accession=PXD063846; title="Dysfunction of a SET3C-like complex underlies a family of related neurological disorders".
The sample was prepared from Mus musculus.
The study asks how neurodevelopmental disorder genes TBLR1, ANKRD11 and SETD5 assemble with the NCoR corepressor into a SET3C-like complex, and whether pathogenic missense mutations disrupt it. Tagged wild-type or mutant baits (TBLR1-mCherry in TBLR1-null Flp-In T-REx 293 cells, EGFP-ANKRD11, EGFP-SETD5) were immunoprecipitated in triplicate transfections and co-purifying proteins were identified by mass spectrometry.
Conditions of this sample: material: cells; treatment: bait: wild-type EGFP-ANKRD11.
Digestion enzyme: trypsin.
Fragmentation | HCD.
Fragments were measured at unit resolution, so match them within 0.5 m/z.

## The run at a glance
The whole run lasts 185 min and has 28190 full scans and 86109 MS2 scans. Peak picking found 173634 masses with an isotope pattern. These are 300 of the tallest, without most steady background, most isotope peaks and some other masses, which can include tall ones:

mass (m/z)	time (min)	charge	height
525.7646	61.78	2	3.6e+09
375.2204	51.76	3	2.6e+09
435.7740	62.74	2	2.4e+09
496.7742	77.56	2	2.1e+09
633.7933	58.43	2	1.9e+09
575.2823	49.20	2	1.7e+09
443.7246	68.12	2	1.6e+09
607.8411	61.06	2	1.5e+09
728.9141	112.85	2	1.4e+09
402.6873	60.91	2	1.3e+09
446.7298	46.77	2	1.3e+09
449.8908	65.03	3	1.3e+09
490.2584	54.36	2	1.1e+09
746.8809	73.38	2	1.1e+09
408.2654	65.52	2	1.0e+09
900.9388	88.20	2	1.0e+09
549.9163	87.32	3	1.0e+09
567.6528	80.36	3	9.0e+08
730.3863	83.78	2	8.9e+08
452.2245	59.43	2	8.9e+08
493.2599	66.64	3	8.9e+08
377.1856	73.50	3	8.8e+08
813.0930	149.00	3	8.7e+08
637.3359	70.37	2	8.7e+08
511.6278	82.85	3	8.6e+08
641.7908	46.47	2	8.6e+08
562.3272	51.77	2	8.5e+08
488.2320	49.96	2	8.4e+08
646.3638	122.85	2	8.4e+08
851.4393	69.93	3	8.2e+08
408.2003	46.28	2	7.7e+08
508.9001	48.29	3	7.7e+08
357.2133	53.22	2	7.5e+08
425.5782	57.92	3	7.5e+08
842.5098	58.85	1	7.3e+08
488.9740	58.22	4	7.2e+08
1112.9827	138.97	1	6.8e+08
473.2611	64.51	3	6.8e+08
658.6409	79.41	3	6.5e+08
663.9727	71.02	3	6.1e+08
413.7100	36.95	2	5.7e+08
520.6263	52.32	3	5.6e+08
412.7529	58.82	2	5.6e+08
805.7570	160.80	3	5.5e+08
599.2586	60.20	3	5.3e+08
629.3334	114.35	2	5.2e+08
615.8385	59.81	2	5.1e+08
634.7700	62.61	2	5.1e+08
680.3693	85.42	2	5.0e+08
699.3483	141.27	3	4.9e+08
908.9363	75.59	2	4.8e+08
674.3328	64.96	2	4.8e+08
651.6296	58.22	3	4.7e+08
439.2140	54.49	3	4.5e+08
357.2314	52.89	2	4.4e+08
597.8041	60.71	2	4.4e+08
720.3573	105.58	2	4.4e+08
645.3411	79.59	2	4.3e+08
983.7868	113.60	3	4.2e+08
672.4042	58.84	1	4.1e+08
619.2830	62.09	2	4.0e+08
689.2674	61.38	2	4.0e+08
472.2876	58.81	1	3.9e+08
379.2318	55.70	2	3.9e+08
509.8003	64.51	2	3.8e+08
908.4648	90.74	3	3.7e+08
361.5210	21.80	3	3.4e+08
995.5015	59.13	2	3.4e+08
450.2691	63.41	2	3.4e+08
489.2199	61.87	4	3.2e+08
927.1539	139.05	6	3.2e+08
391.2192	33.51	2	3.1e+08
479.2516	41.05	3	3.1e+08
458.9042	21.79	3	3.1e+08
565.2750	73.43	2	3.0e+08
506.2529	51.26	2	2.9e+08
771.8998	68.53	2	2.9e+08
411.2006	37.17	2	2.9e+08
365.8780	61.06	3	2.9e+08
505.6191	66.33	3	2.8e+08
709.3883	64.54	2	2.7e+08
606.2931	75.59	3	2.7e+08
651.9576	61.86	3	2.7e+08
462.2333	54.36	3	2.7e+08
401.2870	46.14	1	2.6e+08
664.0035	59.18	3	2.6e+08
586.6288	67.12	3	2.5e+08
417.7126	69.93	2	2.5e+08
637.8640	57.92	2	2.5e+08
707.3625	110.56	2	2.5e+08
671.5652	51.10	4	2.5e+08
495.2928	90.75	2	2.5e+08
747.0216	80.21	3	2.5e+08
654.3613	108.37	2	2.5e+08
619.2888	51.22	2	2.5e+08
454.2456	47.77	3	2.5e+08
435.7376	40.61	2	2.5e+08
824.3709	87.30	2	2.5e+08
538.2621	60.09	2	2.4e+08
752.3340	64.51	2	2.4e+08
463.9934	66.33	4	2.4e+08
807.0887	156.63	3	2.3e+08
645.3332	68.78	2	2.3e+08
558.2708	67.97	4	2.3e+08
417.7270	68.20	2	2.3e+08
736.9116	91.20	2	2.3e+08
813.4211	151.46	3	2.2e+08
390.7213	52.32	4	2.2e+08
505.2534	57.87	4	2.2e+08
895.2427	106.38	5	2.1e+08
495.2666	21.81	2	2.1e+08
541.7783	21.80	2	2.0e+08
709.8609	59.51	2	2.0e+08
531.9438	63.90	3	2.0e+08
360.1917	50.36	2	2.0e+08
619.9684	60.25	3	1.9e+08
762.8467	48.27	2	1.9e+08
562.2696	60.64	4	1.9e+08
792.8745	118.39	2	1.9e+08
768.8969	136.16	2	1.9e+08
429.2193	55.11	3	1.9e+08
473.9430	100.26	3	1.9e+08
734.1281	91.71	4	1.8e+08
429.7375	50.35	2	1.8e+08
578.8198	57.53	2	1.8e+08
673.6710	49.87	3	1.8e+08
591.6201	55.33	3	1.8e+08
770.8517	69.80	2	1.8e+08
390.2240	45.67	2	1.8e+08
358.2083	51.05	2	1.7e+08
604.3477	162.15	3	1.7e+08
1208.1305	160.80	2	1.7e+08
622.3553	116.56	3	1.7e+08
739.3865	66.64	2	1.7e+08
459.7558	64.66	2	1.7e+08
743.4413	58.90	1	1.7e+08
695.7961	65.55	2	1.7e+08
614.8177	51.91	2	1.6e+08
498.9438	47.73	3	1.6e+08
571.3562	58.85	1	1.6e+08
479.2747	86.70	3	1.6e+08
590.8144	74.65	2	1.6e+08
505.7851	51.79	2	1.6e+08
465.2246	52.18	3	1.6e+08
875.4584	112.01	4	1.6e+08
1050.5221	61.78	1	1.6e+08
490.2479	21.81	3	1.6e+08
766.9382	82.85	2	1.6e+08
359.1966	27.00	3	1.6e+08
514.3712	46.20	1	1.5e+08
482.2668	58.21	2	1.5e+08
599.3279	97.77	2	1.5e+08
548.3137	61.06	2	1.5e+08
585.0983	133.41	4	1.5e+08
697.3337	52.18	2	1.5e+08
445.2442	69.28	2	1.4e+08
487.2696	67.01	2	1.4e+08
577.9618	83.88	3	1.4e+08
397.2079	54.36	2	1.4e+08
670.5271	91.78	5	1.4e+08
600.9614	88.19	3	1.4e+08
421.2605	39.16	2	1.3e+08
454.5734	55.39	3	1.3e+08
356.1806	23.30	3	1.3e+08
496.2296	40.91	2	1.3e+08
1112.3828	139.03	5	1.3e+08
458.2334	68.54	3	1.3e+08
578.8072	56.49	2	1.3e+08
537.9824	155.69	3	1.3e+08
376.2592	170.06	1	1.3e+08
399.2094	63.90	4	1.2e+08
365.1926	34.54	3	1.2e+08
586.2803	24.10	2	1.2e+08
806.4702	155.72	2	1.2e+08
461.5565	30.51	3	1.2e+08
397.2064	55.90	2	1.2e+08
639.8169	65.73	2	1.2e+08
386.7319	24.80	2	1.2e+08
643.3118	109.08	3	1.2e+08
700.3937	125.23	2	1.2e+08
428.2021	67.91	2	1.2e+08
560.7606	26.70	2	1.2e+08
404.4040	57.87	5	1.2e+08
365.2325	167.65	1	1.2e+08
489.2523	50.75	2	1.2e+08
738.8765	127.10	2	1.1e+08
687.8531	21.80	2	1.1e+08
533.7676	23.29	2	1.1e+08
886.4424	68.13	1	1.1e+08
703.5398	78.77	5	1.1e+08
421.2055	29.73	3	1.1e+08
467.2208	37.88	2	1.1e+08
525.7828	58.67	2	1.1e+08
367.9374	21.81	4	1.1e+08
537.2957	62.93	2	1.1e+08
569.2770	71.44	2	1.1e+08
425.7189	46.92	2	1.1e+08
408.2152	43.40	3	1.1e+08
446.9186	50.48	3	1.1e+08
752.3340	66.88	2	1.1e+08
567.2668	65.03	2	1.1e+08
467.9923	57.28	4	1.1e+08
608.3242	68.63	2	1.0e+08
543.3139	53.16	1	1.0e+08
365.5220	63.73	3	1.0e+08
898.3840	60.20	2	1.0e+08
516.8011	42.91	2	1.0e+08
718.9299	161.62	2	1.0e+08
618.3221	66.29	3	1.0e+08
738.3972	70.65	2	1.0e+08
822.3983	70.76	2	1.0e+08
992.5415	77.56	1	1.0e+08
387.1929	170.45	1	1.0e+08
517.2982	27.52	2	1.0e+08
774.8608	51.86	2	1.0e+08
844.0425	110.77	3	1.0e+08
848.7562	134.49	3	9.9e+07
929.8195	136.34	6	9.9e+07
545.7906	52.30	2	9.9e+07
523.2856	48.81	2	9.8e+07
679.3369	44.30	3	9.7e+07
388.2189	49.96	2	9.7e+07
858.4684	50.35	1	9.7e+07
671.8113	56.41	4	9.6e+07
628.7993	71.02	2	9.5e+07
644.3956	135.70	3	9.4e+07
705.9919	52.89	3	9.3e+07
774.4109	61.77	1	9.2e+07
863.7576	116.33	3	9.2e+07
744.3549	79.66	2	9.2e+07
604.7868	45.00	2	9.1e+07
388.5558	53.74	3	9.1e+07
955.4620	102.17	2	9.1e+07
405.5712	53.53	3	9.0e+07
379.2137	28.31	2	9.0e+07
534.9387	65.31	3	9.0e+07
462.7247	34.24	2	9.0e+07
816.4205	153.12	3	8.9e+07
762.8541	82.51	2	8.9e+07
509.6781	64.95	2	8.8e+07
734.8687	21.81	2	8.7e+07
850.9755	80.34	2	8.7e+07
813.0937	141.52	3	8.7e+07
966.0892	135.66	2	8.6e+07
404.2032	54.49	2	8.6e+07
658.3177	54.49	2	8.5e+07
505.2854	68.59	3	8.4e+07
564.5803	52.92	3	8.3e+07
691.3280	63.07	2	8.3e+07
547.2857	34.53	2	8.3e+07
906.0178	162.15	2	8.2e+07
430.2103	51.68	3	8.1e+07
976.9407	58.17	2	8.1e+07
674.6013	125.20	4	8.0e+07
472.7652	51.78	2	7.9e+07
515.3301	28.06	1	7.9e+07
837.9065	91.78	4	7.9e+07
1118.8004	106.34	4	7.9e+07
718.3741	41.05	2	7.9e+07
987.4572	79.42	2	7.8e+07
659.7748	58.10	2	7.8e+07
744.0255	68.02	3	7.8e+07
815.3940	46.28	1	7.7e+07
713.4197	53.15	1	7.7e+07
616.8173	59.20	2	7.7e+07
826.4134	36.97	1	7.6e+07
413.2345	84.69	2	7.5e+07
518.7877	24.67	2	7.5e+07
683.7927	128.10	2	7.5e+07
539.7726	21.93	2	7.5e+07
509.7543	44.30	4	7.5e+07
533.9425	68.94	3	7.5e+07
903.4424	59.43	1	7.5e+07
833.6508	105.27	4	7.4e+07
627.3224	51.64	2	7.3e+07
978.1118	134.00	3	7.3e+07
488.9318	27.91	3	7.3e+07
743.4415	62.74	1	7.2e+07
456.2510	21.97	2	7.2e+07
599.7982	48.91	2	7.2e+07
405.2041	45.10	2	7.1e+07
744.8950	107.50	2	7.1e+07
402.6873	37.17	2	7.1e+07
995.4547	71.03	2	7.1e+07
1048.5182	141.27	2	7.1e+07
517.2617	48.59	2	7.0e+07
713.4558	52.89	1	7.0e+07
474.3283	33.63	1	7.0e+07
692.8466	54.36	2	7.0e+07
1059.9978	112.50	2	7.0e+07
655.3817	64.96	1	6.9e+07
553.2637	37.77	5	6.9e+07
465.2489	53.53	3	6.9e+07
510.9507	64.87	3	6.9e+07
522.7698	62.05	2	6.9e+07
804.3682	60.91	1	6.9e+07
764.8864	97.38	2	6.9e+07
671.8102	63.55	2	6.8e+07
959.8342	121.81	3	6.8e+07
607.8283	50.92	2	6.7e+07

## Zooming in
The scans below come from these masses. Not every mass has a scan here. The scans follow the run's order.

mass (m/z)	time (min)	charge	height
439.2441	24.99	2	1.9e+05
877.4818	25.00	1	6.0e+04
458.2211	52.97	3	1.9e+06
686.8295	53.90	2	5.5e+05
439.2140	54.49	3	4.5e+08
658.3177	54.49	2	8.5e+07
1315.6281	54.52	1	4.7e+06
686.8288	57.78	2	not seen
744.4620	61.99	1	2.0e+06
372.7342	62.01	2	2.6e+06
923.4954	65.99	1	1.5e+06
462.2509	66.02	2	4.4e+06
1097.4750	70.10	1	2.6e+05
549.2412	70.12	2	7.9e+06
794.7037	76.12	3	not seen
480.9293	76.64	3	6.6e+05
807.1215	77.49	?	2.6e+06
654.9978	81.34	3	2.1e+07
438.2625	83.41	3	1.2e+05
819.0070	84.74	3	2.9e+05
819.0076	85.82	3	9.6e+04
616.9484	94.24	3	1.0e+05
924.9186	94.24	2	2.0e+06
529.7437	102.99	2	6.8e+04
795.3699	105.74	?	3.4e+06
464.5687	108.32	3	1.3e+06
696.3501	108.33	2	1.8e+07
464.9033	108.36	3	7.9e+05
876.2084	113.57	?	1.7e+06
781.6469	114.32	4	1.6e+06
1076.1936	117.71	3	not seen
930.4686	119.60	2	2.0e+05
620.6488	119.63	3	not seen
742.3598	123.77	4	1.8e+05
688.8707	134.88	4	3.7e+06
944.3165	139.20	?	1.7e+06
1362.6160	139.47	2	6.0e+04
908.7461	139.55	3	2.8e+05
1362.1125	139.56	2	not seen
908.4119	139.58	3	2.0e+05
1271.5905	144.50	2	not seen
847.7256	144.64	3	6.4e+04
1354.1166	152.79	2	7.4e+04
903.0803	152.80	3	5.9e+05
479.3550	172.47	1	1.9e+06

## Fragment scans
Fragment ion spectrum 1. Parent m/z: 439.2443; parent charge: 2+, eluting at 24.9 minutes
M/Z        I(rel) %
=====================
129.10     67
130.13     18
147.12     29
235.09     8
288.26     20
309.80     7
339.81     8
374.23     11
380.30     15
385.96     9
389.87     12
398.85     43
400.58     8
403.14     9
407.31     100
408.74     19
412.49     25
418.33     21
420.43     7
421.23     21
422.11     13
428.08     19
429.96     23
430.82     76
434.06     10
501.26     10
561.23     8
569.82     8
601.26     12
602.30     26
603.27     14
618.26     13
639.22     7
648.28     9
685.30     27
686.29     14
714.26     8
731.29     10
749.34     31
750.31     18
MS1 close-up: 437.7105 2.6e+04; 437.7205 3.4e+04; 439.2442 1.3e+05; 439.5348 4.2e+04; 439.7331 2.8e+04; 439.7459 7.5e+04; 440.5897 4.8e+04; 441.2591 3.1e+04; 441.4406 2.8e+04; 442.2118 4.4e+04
Peaks accounted for: 147.12 = y1, 374.23 = y3, 602.30 = y5, 749.34 = y6, 618.26 = b5, 309.80 = b5^2, 731.29 = b6, 129.10 = y1-H2O, 601.26 = b5-NH3, 714.26 = b6-NH3, 750.31 = y6 iso1
Potential peptides:
* KM[Oxidation]VENIK: almost certain

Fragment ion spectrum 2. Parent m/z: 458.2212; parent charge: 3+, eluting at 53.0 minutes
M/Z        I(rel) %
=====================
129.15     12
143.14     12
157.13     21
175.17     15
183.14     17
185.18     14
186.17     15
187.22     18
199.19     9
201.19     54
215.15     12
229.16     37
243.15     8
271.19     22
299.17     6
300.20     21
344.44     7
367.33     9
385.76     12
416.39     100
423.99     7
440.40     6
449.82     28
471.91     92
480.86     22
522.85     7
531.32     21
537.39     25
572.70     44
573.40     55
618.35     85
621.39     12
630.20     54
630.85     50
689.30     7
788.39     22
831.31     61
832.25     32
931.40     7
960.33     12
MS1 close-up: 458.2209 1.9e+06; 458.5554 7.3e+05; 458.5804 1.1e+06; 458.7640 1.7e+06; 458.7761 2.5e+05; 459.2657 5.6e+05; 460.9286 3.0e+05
Peaks accounted for: 175.17 = y1, 831.31 = y6, 416.39 = y6^2, 960.33 = y7, 480.86 = y7^2, 537.39 = y8^2, 572.70 = y9^2, 630.20 = y10^2, 229.16 = b2, 300.20 = b3, 157.13 = y1-H2O, 471.91 = y7-H2O^2, 201.19 = a2, 621.39 = b6-H2O or y10-H2O^2, 832.25 = y6 iso1
Potential peptides:
* LDAIEPYH[Carbamidomethyl]SDR: about even
* LDAIEPYHSD[Carbamidomethyl]R: less likely
The fragments leave the site open.

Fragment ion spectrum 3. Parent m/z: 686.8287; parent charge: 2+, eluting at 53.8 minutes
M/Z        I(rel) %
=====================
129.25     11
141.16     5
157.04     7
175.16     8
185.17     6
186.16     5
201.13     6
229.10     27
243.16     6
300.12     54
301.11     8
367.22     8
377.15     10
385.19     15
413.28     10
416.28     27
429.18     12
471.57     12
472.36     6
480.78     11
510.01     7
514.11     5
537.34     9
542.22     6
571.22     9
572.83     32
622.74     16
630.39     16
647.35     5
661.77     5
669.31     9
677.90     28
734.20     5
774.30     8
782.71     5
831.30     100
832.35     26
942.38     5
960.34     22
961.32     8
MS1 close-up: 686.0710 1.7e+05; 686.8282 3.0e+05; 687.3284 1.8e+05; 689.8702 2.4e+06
Peaks accounted for: 175.16 = y1, 377.15 = y3, 571.22 = y4, 734.20 = y5, 831.30 = y6, 416.28 = y6^2, 960.34 = y7, 480.78 = y7^2, 537.34 = y8^2, 572.83 = y9^2, 630.39 = y10^2, 229.10 = b2, 300.12 = b3, 413.28 = b4, 542.22 = b5, 157.04 = y1-H2O, 942.38 = y7-H2O, 201.13 = a2, 385.19 = a4, 677.90 = precursor-H2O^2, 832.35 = y6 iso1, 961.32 = y7 iso1
Potential peptides:
* LDAIEPYH[Carbamidomethyl]SDR: more likely than not

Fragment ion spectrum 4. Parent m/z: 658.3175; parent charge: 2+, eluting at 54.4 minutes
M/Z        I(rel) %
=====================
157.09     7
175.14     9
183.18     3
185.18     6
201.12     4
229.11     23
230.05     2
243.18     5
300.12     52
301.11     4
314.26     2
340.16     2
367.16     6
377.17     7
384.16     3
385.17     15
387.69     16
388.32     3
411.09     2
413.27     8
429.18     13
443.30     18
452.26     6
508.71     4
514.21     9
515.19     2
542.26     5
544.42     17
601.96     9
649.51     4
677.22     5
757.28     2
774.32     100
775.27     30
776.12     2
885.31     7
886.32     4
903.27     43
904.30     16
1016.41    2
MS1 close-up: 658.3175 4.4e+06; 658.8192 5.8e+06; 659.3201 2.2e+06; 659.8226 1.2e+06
Peaks accounted for: 175.14 = y1, 377.17 = y3, 514.21 = y4, 677.22 = y5, 774.32 = y6, 387.69 = y6^2, 903.27 = y7, 452.26 = y7^2, 1016.41 = y8, 508.71 = y8^2, 544.42 = y9^2, 601.96 = y10^2, 229.11 = b2, 300.12 = b3, 413.27 = b4, 542.26 = b5, 157.09 = y1-H2O, 757.28 = y6-NH3, 885.31 = y7-H2O, 443.30 = y7-H2O^2, 201.12 = a2, 385.17 = a4, 649.51 = precursor-H2O^2, 515.19 = y4 iso1, 775.27 = y6 iso1, 904.30 = y7 iso1
Potential peptides:
* LDAIEPYHSDR: almost certain

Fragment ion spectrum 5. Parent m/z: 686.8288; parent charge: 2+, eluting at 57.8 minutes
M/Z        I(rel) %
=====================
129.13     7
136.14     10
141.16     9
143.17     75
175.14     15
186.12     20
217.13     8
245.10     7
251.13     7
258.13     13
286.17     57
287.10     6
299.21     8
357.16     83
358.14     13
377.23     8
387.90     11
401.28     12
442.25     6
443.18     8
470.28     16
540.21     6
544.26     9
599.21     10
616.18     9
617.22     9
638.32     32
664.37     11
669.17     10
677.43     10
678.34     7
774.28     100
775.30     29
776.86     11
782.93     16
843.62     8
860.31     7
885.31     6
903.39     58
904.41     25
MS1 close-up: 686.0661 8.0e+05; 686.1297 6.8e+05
Against scan 4, this peptide measures about 57.02 Da heavier. Shared peaks include scan 4's y1, y3, y5, y6, y6^2, y7 and y9^2. Shifted by that mass: scan 4's b2 to 286.17, b3 to 357.16, b4 to 470.28, b5 to 599.21.
Peaks accounted for: 175.14 = y1, 377.23 = y3, 677.43 = y5, 774.28 = y6, 387.90 = y6^2, 903.39 = y7, 544.26 = y9^2, 286.17 = b2, 357.16 = b3, 470.28 = b4, 599.21 = b5, 885.31 = y7-H2O, 443.18 = y7-H2O^2, 143.17 = a1, 258.13 = a2, 442.25 = a4, 136.14 = Y immonium, 358.14 = b3 iso1, 775.30 = y6 iso1, 904.41 = y7 iso1
Potential peptides:
* [Carbamidomethyl]-LDAIEPYHSDR: more likely than not
* LD[Carbamidomethyl]AIEPYHSDR: less likely
The fragments leave the site open.

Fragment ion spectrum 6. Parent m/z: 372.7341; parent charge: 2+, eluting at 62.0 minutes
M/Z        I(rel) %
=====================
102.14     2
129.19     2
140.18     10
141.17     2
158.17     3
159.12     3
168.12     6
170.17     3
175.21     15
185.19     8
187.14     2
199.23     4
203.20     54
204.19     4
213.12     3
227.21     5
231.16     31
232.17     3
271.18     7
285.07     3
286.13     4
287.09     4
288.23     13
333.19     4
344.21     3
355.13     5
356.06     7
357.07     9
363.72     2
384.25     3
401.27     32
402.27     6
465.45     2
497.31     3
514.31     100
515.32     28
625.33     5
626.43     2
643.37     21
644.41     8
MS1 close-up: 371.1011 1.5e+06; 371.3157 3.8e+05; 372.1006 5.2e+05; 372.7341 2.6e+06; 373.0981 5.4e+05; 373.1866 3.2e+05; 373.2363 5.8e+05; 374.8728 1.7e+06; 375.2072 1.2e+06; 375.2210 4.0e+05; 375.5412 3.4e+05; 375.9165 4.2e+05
Peaks accounted for: 231.16 = y2, 401.27 = y4, 515.32 = y5, 514.31 = b5, 363.72 = precursor-H2O^2, 402.27 = y4 iso1
Potential peptides:
* KTNGLLV: highly likely

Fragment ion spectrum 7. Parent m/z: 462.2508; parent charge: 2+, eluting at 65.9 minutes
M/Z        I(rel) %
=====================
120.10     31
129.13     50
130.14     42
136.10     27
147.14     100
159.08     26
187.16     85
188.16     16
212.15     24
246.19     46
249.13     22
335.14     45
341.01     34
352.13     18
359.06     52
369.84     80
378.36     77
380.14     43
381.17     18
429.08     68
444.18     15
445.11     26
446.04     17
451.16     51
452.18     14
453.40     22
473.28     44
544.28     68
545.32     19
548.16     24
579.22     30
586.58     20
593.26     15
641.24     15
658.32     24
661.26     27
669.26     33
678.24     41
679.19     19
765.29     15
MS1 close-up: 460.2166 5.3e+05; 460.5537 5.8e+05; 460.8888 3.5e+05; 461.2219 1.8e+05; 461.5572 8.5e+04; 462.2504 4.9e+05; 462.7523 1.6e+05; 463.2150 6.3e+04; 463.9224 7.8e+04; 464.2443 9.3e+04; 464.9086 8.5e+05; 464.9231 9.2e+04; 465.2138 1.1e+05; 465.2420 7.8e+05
Peaks accounted for: 147.14 = y1, 246.19 = y2, 473.28 = y4, 544.28 = y5, 658.32 = y6, 378.36 = y7^2, 380.14 = b4, 451.16 = b5, 678.24 = b7, 129.13 = y1-H2O, 641.24 = y6-NH3, 249.13 = b3-NH3, 548.16 = b6-NH3, 661.26 = b7-NH3, 352.13 = a4, 453.40 = precursor-H2O^2, 452.18 = b5 iso1, 545.32 = y5 iso1, 679.19 = b7 iso1
Potential peptides:
* [Gln->pyro-Glu]-QGPNANLVK: almost certain

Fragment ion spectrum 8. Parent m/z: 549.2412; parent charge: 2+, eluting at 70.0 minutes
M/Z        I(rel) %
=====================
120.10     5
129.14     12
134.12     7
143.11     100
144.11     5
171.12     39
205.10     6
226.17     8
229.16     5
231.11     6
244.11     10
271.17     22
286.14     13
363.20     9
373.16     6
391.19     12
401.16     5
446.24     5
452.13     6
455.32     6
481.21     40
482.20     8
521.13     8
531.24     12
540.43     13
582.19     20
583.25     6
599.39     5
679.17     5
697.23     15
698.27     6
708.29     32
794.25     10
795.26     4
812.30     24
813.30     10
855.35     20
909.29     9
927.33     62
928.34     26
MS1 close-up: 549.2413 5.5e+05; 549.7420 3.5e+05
Peaks accounted for: 134.12 = y1, 271.17 = y2, 481.21 = y4, 582.19 = y5, 697.23 = y6, 812.30 = y7, 927.33 = y8, 171.12 = b2, 286.14 = b3, 401.16 = b4, 794.25 = y7-H2O, 909.29 = y8-H2O, 455.32 = y8-H2O^2, 143.11 = a2, 373.16 = a4, 540.43 = precursor-H2O^2, 482.20 = y4 iso1, 583.25 = y5 iso1, 698.27 = y6 iso1, 795.26 = y7-H2O iso1, 813.30 = y7 iso1, 928.34 = y8 iso1
Potential peptides:
* GLDDDTPLHD: almost certain

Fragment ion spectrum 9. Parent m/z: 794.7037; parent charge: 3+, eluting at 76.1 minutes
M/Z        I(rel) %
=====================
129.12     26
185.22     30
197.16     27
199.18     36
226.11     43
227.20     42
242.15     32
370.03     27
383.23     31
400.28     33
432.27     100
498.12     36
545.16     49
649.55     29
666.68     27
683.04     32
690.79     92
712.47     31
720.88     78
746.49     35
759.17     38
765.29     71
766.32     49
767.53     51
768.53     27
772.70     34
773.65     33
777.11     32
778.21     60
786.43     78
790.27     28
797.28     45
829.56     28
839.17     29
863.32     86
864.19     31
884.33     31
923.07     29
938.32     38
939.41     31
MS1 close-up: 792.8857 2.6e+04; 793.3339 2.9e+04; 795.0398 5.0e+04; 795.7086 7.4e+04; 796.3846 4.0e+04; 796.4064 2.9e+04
Peaks accounted for: no assignments
Potential peptides: unidentified

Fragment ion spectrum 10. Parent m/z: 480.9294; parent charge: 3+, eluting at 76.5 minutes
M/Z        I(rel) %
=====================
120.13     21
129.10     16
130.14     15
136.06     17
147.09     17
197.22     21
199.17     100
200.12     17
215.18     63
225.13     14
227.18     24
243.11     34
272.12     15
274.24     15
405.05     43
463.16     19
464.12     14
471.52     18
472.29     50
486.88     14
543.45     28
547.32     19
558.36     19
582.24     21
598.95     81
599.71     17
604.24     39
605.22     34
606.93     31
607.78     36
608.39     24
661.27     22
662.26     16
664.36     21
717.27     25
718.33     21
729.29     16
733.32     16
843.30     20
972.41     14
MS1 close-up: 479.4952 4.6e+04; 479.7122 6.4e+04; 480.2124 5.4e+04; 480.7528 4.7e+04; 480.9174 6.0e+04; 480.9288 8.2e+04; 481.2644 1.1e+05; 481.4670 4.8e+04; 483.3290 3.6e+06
Peaks accounted for: 147.09 = y1, 582.24 = y4, 729.29 = y5, 843.30 = y6, 972.41 = y7, 486.88 = y7^2, 543.45 = y8^2, 607.78 = y9^2, 664.36 = y10^2, 227.18 = b2, 129.10 = y1-H2O, 598.95 = y9-H2O^2, 199.17 = a2, 120.13 = F immonium, 136.06 = Y immonium
Potential peptides:
* LIEIENFK[Carbamidomethyl]SYK: more likely than not

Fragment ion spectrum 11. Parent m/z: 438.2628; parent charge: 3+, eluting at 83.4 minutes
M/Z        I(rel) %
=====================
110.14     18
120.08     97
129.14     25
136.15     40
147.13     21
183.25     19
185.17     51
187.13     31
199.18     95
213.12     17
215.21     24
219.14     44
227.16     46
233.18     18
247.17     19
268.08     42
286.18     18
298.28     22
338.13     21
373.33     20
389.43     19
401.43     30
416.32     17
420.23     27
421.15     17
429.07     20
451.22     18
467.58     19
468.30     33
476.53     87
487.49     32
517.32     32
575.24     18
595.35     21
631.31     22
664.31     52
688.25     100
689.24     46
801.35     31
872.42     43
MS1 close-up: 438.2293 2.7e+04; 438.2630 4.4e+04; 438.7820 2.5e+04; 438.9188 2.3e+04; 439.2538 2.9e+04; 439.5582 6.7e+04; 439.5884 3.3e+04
Peaks accounted for: 468.30 = y4, 631.31 = y5, 688.25 = y6, 801.35 = y7, 401.43 = y7^2, 268.08 = y7^3, 872.42 = y8, 487.49 = y9^2, 227.16 = b2, 451.22 = y4-NH3, 199.18 = a2, 110.14 = H immonium, 136.15 = Y immonium, 689.24 = y6 iso1
Potential peptides:
* LLLTAIGYGHVR: almost certain

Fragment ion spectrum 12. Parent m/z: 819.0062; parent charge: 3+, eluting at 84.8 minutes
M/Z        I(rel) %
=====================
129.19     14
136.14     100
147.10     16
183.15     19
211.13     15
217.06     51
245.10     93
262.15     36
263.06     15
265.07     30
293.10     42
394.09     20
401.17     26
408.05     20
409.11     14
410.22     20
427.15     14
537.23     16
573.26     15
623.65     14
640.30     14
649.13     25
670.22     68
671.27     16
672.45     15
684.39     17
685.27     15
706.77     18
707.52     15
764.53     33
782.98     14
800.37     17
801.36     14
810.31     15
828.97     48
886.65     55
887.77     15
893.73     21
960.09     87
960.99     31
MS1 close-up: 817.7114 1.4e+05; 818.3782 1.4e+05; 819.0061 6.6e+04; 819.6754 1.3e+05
Peaks accounted for: 147.10 = y1, 262.15 = y2, 573.26 = y5, 670.22 = y6, 649.13 = y11^2, 706.77 = y12^2, 764.53 = y13^2, 828.97 = y14^2, 886.65 = y15^2, 960.09 = y16^2, 245.10 = b2, 408.05 = b3, 537.23 = b4, 684.39 = b5, 893.73 = b14^2, 129.19 = y1-H2O, 217.06 = a2, 640.30 = y11-H2O^2 or y16^3, 136.14 = Y immonium, 671.27 = y6 iso1
Potential peptides:
* DEYEFDEDDEQDRVPPVDDK: almost certain

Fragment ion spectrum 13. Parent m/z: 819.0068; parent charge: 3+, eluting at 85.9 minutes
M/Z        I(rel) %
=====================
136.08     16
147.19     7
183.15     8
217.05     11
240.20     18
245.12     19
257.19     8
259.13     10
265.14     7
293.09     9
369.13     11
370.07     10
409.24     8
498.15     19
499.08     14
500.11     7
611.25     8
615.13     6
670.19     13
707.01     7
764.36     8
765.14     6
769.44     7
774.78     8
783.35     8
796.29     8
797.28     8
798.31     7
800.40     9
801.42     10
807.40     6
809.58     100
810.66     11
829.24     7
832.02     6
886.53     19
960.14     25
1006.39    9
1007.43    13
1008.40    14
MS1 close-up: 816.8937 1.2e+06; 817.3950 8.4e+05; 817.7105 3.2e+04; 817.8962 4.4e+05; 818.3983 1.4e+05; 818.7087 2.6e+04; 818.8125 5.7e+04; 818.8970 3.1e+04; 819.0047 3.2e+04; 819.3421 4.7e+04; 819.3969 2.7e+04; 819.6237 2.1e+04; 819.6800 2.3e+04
Same precursor as scan 12. Shared peaks include that scan's b2, y1, y6, y12^2, y13^2, y14^2, y15^2 and y16^2.
Peaks accounted for: 147.19 = y1, 670.19 = y6, 769.44 = y7, 707.01 = y12^2, 764.36 = y13^2, 829.24 = y14^2, 886.53 = y15^2, 960.14 = y16^2, 245.12 = b2, 217.05 = a2, 136.08 = Y immonium
Potential peptides:
* DEYEFDEDDEQDRVPPVDDK: highly likely

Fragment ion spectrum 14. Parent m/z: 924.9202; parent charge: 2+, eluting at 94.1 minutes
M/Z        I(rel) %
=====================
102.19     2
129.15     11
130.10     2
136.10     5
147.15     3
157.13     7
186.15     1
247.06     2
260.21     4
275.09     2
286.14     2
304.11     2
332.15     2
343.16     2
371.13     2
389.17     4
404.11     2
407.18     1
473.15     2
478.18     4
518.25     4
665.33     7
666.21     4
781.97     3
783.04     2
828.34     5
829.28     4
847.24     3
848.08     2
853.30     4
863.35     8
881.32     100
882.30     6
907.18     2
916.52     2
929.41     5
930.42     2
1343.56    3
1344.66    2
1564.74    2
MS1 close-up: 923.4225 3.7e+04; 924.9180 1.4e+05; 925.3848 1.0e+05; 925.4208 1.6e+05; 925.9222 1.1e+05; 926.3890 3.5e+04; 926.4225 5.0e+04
Peaks accounted for: 147.15 = y1, 260.21 = y2, 389.17 = y3, 518.25 = y4, 665.33 = y5, 828.34 = y6, 929.41 = y7, 1343.56 = y11, 157.13 = b2, 286.14 = b3, 343.16 = b4, 371.13 = y3-H2O, 478.18 = a5, 129.15 = a2 or y1-H2O, 136.10 = Y immonium, 666.21 = y5 iso1, 930.42 = y7 iso1, 1344.66 = y11 iso1
Potential peptides:
* GVEGYGNDQTYFEEIK: almost certain

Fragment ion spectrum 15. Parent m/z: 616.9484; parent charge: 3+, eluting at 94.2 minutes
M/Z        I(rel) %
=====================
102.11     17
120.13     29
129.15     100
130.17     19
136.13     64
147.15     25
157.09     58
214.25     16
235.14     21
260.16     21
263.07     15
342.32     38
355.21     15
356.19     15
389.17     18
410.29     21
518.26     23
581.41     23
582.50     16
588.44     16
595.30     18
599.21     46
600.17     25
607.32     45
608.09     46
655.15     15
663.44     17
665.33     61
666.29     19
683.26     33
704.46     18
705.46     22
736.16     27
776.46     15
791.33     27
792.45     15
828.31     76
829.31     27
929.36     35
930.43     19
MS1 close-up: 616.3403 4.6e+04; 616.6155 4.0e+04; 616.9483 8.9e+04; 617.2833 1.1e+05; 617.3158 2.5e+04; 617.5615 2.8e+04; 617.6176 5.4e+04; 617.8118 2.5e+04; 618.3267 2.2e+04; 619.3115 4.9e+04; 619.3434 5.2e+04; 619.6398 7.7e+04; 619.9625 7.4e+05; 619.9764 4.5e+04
Same neutral mass as scan 14, in a different charge state and at about the same time. Recurring here: scan 14's b2, y1, y2, y3, y4, y5, y6 and y7.
Peaks accounted for: 147.15 = y1, 260.16 = y2, 389.17 = y3, 518.26 = y4, 665.33 = y5, 828.31 = y6, 929.36 = y7, 157.09 = b2, 663.44 = y11-H2O^2, 129.15 = a2 or y1-H2O, 120.13 = F immonium, 136.13 = Y immonium, 829.31 = y6 iso1, 930.43 = y7 iso1
Potential peptides:
* GVEGYGNDQTYFEEIK: almost certain

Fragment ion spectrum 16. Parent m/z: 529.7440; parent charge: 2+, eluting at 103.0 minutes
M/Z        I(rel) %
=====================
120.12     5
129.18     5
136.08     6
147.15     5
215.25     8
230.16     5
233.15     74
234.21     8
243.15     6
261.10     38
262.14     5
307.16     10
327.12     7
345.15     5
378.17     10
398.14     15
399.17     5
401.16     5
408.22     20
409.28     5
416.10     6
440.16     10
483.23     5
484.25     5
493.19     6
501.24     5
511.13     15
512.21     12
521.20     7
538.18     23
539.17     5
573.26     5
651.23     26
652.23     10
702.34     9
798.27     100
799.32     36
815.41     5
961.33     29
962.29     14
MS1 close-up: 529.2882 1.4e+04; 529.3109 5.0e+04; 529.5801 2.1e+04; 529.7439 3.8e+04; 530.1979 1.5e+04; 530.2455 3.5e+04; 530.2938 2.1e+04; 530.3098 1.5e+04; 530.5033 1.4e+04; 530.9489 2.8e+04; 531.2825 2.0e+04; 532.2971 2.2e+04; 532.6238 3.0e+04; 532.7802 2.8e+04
Peaks accounted for: 147.15 = y1, 307.16 = y2, 378.17 = y3, 538.18 = y4, 651.23 = y5, 798.27 = y6, 961.33 = y7, 261.10 = b2, 408.22 = b3, 129.18 = y1-H2O, 243.15 = b2-H2O, 233.15 = a2, 493.19 = a4, 120.12 = F immonium, 136.08 = Y immonium, 409.28 = b3 iso1, 539.17 = y4 iso1, 652.23 = y5 iso1, 799.32 = y6 iso1, 962.29 = y7 iso1
Potential peptides:
* PYFIC[Carbamidomethyl]AC[Carbamidomethyl]K: almost certain

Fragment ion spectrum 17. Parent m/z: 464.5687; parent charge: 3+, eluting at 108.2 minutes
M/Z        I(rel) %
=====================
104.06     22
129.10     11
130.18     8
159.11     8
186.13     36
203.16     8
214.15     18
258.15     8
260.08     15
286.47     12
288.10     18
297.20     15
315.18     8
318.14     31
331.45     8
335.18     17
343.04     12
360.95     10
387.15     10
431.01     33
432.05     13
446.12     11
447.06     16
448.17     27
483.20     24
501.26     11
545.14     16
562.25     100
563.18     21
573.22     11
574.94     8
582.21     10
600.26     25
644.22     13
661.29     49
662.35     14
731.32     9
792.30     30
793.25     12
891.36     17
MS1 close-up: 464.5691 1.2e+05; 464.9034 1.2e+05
Peaks accounted for: 335.18 = y2, 448.17 = y3, 562.25 = y4, 661.29 = y5, 331.45 = y5^2, 792.30 = y6, 891.36 = y7, 446.12 = y7^2, 214.15 = b2, 315.18 = b3, 501.26 = b4, 600.26 = b5, 731.32 = b6, 318.14 = y2-NH3, 297.20 = b3-H2O, 483.20 = b4-H2O, 582.21 = b5-H2O, 186.13 = a2, 104.06 = M immonium, 159.11 = W immonium, 563.18 = y4 iso1, 662.35 = y5 iso1, 793.25 = y6 iso1
Potential peptides:
* NVTWVMVNLC[Carbamidomethyl]R: almost certain

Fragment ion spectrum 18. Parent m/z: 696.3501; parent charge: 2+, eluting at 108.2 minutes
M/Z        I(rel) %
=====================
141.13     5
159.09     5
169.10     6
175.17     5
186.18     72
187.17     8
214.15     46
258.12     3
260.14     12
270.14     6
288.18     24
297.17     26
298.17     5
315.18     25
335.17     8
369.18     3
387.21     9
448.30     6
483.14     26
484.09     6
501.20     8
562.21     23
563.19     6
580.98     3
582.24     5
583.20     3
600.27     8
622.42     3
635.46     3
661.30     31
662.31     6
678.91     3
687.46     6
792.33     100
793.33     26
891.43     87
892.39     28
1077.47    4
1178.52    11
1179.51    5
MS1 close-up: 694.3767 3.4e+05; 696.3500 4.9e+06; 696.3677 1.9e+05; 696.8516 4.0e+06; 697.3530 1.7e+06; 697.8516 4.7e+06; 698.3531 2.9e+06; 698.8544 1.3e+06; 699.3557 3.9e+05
The same neutral mass as scan 17, at another charge and at about the same time. Shared peaks include scan 17's b4, b5, y2, y3, y4, y5, y6 and y7.
Peaks accounted for: 175.17 = y1, 335.17 = y2, 448.30 = y3, 562.21 = y4, 661.30 = y5, 792.33 = y6, 891.43 = y7, 1077.47 = y8, 1178.52 = y9, 214.15 = b2, 315.18 = b3, 501.20 = b4, 600.27 = b5, 297.17 = b3-H2O, 483.14 = b4-H2O, 582.24 = b5-H2O, 186.18 = a2, 687.46 = precursor-H2O^2, 159.09 = W immonium, 563.19 = y4 iso1, 662.31 = y5 iso1, 793.33 = y6 iso1, 892.39 = y7 iso1, 1179.51 = y9 iso1
Potential peptides:
* NVTWVMVNLC[Carbamidomethyl]R: almost certain

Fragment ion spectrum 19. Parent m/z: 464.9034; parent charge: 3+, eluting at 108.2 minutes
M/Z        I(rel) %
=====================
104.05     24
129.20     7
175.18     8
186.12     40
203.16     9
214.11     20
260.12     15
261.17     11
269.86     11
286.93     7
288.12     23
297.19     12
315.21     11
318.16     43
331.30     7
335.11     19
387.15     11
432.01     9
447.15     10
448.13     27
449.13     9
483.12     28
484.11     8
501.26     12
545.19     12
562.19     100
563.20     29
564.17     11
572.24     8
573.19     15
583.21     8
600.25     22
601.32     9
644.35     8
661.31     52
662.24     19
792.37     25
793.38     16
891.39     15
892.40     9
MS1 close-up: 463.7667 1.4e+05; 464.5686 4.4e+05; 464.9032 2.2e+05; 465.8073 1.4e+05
Peaks accounted for: 175.18 = y1, 335.11 = y2, 448.13 = y3, 562.19 = y4, 661.31 = y5, 331.30 = y5^2, 792.37 = y6, 891.39 = y7, 214.11 = b2, 315.21 = b3, 501.26 = b4, 600.25 = b5, 318.16 = y2-NH3, 545.19 = y4-NH3, 297.19 = b3-H2O, 483.12 = b4-H2O, 583.21 = b5-NH3, 186.12 = a2, 572.24 = a5, 104.05 = M immonium, 449.13 = y3 iso1, 563.20 = y4 iso1, 601.32 = b5 iso1, 662.24 = y5 iso1, 793.38 = y6 iso1, 892.40 = y7 iso1
Potential peptides:
* NVTWVMVNLC[Carbamidomethyl]R selected as M+1: almost certain

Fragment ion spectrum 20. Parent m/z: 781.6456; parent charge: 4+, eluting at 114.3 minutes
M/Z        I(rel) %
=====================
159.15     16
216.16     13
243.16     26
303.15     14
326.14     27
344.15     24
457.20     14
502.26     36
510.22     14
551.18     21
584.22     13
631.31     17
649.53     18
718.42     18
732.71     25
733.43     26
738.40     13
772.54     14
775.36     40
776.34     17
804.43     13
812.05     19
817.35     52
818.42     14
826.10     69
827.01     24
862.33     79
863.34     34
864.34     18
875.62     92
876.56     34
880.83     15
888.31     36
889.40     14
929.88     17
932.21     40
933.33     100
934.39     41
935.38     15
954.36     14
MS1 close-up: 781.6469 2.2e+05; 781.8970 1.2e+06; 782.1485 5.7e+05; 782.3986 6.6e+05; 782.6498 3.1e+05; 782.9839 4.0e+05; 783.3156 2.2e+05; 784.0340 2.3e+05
Peaks accounted for: 718.42 = y6, 775.36 = y7, 862.33 = y8, 933.33 = y9, 631.31 = y12^2, 732.71 = b12^2, 826.10 = b13^2, 551.18 = b13^3, 875.62 = b14^2, 584.22 = b14^3, 932.21 = b15^2, 510.22 = b4-H2O, 159.15 = W immonium, 776.34 = y7 iso1, 863.34 = y8 iso1, 934.39 = y9 iso1
Potential peptides:
* RKENC[Carbamidomethyl]TLQFESAWVLTNIASGNSLQTR: highly likely

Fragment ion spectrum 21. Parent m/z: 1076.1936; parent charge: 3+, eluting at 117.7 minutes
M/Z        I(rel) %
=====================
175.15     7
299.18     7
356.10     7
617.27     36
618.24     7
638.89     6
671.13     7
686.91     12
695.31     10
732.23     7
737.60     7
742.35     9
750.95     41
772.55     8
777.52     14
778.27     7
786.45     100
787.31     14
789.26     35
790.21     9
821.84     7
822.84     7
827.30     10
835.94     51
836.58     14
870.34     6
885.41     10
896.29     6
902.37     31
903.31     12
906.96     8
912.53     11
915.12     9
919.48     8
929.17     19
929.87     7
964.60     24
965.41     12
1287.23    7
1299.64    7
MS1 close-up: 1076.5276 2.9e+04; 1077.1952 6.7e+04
Peaks accounted for: 175.15 = y1, 617.27 = y5, 732.23 = y6, 789.26 = y7, 902.37 = y8, 1299.64 = y12, 742.35 = b6, 870.34 = b7, 686.91 = b11^2, 750.95 = b12^2, 786.45 = b13^2, 835.94 = b14^2, 929.17 = b15^2, 964.60 = b16^2, 885.41 = y8-NH3, 777.52 = b13-H2O^2, 827.30 = b14-H2O^2 or b14-NH3^2, 618.24 = y5 iso1, 790.21 = y7 iso1, 903.31 = y8 iso1
Potential peptides:
* LLH[Carbamidomethyl]SPHQNVC[Carbamidomethyl]EQAVWALGNIIGDGPQC[Carbamidomethyl]R: less likely
* LLHSPH[Carbamidomethyl]QNVC[Carbamidomethyl]EQAVWALGNIIGDGPQC[Carbamidomethyl]R: less likely
* [Carbamidomethyl]-LLHSPHQNVC[Carbamidomethyl]EQAVWALGNIIGDGPQC[Carbamidomethyl]R: less likely
The fragments leave the site open.

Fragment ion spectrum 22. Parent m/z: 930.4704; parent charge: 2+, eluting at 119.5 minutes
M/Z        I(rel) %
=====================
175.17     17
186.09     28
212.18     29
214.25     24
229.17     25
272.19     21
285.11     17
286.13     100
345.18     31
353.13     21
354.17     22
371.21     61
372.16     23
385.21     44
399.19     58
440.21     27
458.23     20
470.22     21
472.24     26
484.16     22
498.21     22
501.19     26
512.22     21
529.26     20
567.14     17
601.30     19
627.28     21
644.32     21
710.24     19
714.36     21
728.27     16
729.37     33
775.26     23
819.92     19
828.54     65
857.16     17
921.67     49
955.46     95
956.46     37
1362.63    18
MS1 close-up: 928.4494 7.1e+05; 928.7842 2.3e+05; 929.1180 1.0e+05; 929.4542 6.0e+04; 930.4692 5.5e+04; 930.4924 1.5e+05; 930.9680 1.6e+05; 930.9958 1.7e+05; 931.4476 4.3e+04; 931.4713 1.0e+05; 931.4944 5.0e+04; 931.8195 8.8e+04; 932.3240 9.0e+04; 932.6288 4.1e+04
Peaks accounted for: 175.17 = y1, 345.18 = y3, 458.23 = y4, 729.37 = y7, 955.46 = y9, 828.54 = y15^2, 857.16 = y16^2, 529.26 = b5, 644.32 = b6, 440.21 = y4-H2O, 399.19 = b4-NH3, 512.22 = b5-NH3, 627.28 = b6-NH3, 728.27 = b7-NH3, 501.19 = a5, 921.67 = precursor-H2O^2, 956.46 = y9 iso1
Potential peptides:
* FGPNLDTC[Carbamidomethyl]PEGTILGLR: almost certain

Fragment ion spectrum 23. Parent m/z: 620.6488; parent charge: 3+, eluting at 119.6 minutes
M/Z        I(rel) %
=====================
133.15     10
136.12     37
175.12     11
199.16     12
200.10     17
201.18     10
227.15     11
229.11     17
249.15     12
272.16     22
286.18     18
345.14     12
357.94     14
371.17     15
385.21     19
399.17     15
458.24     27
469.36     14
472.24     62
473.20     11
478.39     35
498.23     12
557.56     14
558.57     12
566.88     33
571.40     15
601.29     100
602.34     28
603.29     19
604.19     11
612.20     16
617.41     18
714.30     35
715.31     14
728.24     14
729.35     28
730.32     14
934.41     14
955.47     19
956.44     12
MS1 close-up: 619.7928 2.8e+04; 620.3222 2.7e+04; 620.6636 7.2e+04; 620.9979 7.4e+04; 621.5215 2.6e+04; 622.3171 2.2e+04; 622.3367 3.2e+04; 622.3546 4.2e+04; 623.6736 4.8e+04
Same neutral mass as scan 22, in a different charge state and at about the same time. Recurring here: that scan's y1, y3, y4, y7 and y9.
Peaks accounted for: 175.12 = y1, 345.14 = y3, 458.24 = y4, 571.40 = y5, 286.18 = y5^2, 729.35 = y7, 955.47 = y9, 478.39 = y9^2, 469.36 = y9-H2O^2, 399.17 = b4-NH3, 728.24 = b7-NH3, 730.32 = y7 iso1, 956.44 = y9 iso1
Potential peptides:
* FGPNLDTC[Carbamidomethyl]PEGTILGLR: highly likely

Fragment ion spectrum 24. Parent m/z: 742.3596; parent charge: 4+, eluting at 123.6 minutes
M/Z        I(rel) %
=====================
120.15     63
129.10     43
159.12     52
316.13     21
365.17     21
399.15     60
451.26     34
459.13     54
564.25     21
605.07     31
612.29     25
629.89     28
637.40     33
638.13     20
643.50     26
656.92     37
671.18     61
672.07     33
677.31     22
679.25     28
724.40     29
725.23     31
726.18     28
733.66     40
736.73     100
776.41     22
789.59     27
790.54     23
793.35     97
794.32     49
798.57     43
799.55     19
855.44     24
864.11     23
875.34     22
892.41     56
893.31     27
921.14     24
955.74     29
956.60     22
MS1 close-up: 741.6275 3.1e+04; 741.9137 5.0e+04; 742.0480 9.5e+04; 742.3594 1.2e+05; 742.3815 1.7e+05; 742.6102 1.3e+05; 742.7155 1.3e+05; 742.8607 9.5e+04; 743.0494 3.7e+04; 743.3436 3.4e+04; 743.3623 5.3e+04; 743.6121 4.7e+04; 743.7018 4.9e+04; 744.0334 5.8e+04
Peaks accounted for: 451.26 = y3, 564.25 = y4, 679.25 = y5, 793.35 = y6, 892.41 = y7, 365.17 = b3, 733.66 = b14^2, 864.11 = b16^2, 921.14 = b17^2, 776.41 = y6-NH3, 875.34 = y7-NH3, 120.15 = F immonium, 794.32 = y6 iso1, 893.31 = y7 iso1
Potential peptides:
* QVHPDTGISSK[Carbamidomethyl]AMGIM[Oxidation]NSFVNDIFER: less likely

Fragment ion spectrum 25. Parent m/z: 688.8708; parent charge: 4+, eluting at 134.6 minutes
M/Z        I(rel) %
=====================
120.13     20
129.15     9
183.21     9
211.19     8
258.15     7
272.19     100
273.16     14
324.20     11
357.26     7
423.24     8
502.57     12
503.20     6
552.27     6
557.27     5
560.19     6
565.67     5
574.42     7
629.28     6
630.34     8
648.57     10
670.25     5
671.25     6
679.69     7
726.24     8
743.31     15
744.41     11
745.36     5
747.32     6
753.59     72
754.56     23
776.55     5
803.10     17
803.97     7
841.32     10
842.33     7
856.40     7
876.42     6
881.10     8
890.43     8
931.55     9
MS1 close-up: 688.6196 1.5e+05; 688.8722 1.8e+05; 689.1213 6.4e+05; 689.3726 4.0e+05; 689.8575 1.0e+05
Peaks accounted for: no assignments
Potential peptides: unidentified

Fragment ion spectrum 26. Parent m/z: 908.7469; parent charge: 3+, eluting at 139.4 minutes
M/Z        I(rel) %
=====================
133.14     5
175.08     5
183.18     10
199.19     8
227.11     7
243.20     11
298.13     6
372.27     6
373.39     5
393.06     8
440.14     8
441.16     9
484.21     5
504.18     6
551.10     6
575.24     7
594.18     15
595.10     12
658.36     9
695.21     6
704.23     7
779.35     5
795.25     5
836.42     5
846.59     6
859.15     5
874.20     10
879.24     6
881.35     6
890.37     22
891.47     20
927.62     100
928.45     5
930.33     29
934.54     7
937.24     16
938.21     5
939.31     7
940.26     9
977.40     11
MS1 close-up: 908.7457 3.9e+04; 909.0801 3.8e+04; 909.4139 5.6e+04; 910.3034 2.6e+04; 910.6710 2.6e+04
Peaks accounted for: 175.08 = y1, 504.18 = y4, 575.24 = y5, 890.37 = y8, 977.40 = y9, 594.18 = y11^2, 836.42 = y15^2, 939.31 = b7, 874.20 = b14^2, 927.62 = y17-H2O^2, 695.21 = b11-H2O^2
Potential peptides:
* DWEC[Carbamidomethyl]M[Oxidation]NSLLLEEPLSGEEALTDR selected as M+1: highly likely

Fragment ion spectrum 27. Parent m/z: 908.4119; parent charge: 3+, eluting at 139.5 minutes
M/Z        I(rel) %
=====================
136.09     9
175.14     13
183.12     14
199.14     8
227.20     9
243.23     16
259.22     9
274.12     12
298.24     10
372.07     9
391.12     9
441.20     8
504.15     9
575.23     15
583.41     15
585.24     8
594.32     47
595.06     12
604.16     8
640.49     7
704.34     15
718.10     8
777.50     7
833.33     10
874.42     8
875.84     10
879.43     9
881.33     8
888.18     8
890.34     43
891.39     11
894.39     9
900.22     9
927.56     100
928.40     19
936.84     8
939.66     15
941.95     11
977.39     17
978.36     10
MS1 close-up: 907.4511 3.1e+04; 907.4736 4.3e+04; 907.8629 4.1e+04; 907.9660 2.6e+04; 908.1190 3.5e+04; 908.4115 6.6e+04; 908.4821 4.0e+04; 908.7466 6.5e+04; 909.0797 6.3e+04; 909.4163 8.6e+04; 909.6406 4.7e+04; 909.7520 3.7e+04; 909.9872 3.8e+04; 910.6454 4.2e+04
Peaks accounted for: 175.14 = y1, 391.12 = y3, 504.15 = y4, 575.23 = y5, 704.34 = y6, 833.33 = y7, 890.34 = y8, 977.39 = y9, 594.32 = y11^2, 585.24 = y11-H2O^2, 927.56 = y17-H2O^2, 274.12 = a2, 891.39 = y8 iso1, 978.36 = y9 iso1
Potential peptides:
* DWEC[Carbamidomethyl]M[Oxidation]NSLLLEEPLSGEEALTDR: almost certain

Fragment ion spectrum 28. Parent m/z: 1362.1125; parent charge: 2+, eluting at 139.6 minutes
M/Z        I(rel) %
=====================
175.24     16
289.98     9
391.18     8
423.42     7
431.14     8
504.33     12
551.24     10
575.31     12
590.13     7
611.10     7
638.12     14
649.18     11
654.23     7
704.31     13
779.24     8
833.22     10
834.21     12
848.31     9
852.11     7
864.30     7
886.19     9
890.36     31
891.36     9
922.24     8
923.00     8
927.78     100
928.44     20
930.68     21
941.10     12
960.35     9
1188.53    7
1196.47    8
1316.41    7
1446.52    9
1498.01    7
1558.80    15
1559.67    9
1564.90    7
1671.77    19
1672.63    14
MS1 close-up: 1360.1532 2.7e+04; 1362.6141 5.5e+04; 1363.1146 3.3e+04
Same neutral mass as scan 27, at another charge and at about the same time. Shared peaks include scan 27's y1, y3, y4, y5, y6, y7 and y8.
Peaks accounted for: 175.24 = y1, 289.98 = y2, 391.18 = y3, 504.33 = y4, 575.31 = y5, 704.31 = y6, 833.22 = y7, 890.36 = y8, 1316.41 = y12, 1558.80 = y14, 1671.77 = y15, 431.14 = b3, 852.11 = b6, 960.35 = y9-NH3, 927.78 = y17-H2O^2, 834.21 = b6-H2O, 922.24 = b7-NH3, 891.36 = y8 iso1, 1559.67 = y14 iso1, 1672.63 = y15 iso1
Potential peptides:
* DWEC[Carbamidomethyl]M[Oxidation]NSLLLEEPLSGEEALTDR: almost certain

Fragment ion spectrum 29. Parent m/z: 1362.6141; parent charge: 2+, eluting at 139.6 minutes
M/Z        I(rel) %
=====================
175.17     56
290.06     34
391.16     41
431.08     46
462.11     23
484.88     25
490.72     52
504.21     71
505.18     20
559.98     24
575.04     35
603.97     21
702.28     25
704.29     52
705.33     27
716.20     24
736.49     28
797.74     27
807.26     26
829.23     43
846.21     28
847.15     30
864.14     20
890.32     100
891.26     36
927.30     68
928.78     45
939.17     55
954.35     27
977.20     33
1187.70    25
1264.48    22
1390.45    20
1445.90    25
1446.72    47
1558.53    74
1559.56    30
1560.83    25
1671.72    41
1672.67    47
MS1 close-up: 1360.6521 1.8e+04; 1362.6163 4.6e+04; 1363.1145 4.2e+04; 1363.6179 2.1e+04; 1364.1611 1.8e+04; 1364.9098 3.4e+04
Peaks accounted for: 175.17 = y1, 290.06 = y2, 391.16 = y3, 504.21 = y4, 575.04 = y5, 704.29 = y6, 890.32 = y8, 977.20 = y9, 1187.70 = y11, 1558.53 = y14, 1671.72 = y15, 431.08 = b3, 939.17 = b7, 1390.45 = b11-NH3, 505.18 = y4 iso1, 705.33 = y6 iso1, 891.26 = y8 iso1, 1559.56 = y14 iso1, 1672.67 = y15 iso1
Potential peptides:
* DWEC[Carbamidomethyl]M[Oxidation]NSLLLEEPLSGEEALTDR selected as M+1: almost certain

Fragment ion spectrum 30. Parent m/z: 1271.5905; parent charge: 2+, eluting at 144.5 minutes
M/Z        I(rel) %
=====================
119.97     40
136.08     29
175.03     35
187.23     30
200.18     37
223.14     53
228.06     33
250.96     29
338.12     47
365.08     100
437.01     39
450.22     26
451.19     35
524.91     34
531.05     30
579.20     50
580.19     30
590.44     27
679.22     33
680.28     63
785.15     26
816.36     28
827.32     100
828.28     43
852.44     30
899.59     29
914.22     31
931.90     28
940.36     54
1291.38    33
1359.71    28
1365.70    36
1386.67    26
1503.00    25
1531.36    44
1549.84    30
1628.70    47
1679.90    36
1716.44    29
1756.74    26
Peaks accounted for: 175.03 = y1, 338.12 = y2, 451.19 = y3, 579.20 = y4, 680.28 = y5, 827.32 = y6, 940.36 = y7, 1756.74 = y14, 250.96 = b2, 365.08 = b3, 785.15 = b6, 914.22 = b7, 223.14 = a2, 450.22 = a4, 119.97 = F immonium, 136.08 = Y immonium, 828.28 = y6 iso1
Potential peptides:
* SYNIC[Carbamidomethyl]FELEDSNEIFTQLYR selected as M+1: highly likely
* SYNIC[Carbamidomethyl]FELEDSN[Deamidated]EIFTQLYR: less likely
The 1 Da shift has two readings: isotope or deamidation.

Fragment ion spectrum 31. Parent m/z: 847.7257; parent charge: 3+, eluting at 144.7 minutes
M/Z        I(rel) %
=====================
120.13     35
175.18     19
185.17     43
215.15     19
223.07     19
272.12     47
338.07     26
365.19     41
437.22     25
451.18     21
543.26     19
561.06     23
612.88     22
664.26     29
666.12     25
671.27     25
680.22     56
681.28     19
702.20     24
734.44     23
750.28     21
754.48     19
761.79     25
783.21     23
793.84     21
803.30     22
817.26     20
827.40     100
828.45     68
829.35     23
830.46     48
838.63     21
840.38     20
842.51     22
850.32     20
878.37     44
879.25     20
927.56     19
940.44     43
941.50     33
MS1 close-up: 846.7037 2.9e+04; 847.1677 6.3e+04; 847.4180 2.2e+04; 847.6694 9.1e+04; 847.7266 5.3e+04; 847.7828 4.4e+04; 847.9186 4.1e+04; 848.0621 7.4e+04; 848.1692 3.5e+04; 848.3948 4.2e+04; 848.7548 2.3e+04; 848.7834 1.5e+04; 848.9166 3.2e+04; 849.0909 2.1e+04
Peaks accounted for: 175.18 = y1, 338.07 = y2, 451.18 = y3, 680.22 = y5, 827.40 = y6, 940.44 = y7, 365.19 = b3, 223.07 = a2, 120.13 = F immonium, 681.28 = y5 iso1, 828.45 = y6 iso1, 941.50 = y7 iso1
Potential peptides:
* SYNIC[Carbamidomethyl]FELEDSNEIFTQLYR: highly likely

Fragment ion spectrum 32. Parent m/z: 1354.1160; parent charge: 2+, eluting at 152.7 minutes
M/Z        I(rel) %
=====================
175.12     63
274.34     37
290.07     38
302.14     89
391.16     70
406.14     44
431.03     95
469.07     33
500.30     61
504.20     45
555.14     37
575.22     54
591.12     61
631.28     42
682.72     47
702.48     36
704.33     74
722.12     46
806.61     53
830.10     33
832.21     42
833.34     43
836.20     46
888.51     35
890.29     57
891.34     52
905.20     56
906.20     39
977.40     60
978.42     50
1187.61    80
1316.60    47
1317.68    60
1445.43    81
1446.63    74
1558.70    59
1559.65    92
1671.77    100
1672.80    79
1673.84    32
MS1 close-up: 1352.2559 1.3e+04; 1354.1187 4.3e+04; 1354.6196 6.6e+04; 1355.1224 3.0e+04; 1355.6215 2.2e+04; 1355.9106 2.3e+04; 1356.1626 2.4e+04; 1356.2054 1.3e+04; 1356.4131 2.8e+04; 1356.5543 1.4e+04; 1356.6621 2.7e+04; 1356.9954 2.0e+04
Against scan 28, the neutral mass is about 15.99 Da lighter. Shared peaks include that scan's y4, y5, y6, y7, y8, y12, y14 and y15. Shifted by that mass: scan 28's b6 to 836.20.
Peaks accounted for: 175.12 = y1, 290.07 = y2, 391.16 = y3, 504.20 = y4, 575.22 = y5, 704.33 = y6, 833.34 = y7, 890.29 = y8, 977.40 = y9, 1187.61 = y11, 1316.60 = y12, 1445.43 = y13, 1558.70 = y14, 1671.77 = y15, 302.14 = b2, 431.03 = b3, 591.12 = b4, 722.12 = b5, 836.20 = b6, 905.20 = b7-H2O, 906.20 = b7-H2O iso1, 1672.80 = y15 iso1
Potential peptides:
* DWEC[Carbamidomethyl]MNSLLLEEPLSGEEALTDR: almost certain

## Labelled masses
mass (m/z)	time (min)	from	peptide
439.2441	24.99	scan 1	KM[Oxidation]VENIK
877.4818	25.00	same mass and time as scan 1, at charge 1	KM[Oxidation]VENIK
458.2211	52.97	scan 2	LDAIEPYH[Carbamidomethyl]SDR (uncertain)
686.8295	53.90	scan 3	LDAIEPYH[Carbamidomethyl]SDR (uncertain)
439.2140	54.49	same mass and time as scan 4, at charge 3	LDAIEPYHSDR
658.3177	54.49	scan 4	LDAIEPYHSDR
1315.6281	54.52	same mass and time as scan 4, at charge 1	LDAIEPYHSDR
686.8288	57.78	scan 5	[Carbamidomethyl]-LDAIEPYHSDR (uncertain)
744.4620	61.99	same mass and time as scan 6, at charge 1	KTNGLLV
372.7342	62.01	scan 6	KTNGLLV
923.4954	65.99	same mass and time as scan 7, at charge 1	[Gln->pyro-Glu]-QGPNANLVK
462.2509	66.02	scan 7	[Gln->pyro-Glu]-QGPNANLVK
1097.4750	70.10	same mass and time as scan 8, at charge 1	GLDDDTPLHD
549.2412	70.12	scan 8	GLDDDTPLHD
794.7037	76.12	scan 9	unknown
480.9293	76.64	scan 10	LIEIENFK[Carbamidomethyl]SYK (uncertain)
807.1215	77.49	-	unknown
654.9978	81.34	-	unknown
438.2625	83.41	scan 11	LLLTAIGYGHVR
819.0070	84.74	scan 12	DEYEFDEDDEQDRVPPVDDK
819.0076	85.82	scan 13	DEYEFDEDDEQDRVPPVDDK
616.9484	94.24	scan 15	GVEGYGNDQTYFEEIK
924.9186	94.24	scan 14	GVEGYGNDQTYFEEIK
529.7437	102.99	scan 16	PYFIC[Carbamidomethyl]AC[Carbamidomethyl]K
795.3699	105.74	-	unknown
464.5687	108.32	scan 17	NVTWVMVNLC[Carbamidomethyl]R
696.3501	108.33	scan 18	NVTWVMVNLC[Carbamidomethyl]R
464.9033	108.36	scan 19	NVTWVMVNLC[Carbamidomethyl]R selected as M+1
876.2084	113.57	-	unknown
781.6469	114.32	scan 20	RKENC[Carbamidomethyl]TLQFESAWVLTNIASGNSLQTR
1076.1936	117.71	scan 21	LLH[Carbamidomethyl]SPHQNVC[Carbamidomethyl]EQAVWALGNIIGDGPQC[Carbamidomethyl]R (only a guess)
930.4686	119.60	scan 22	FGPNLDTC[Carbamidomethyl]PEGTILGLR
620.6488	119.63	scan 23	FGPNLDTC[Carbamidomethyl]PEGTILGLR
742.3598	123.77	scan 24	QVHPDTGISSK[Carbamidomethyl]AMGIM[Oxidation]NSFVNDIFER (only a guess)
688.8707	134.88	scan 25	unknown
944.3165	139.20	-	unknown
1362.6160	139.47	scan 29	DWEC[Carbamidomethyl]M[Oxidation]NSLLLEEPLSGEEALTDR selected as M+1
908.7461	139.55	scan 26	DWEC[Carbamidomethyl]M[Oxidation]NSLLLEEPLSGEEALTDR selected as M+1
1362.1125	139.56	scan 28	DWEC[Carbamidomethyl]M[Oxidation]NSLLLEEPLSGEEALTDR
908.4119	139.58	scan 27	DWEC[Carbamidomethyl]M[Oxidation]NSLLLEEPLSGEEALTDR
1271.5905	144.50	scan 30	SYNIC[Carbamidomethyl]FELEDSNEIFTQLYR selected as M+1
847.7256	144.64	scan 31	SYNIC[Carbamidomethyl]FELEDSNEIFTQLYR
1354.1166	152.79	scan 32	DWEC[Carbamidomethyl]MNSLLLEEPLSGEEALTDR
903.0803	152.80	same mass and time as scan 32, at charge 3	DWEC[Carbamidomethyl]MNSLLLEEPLSGEEALTDR
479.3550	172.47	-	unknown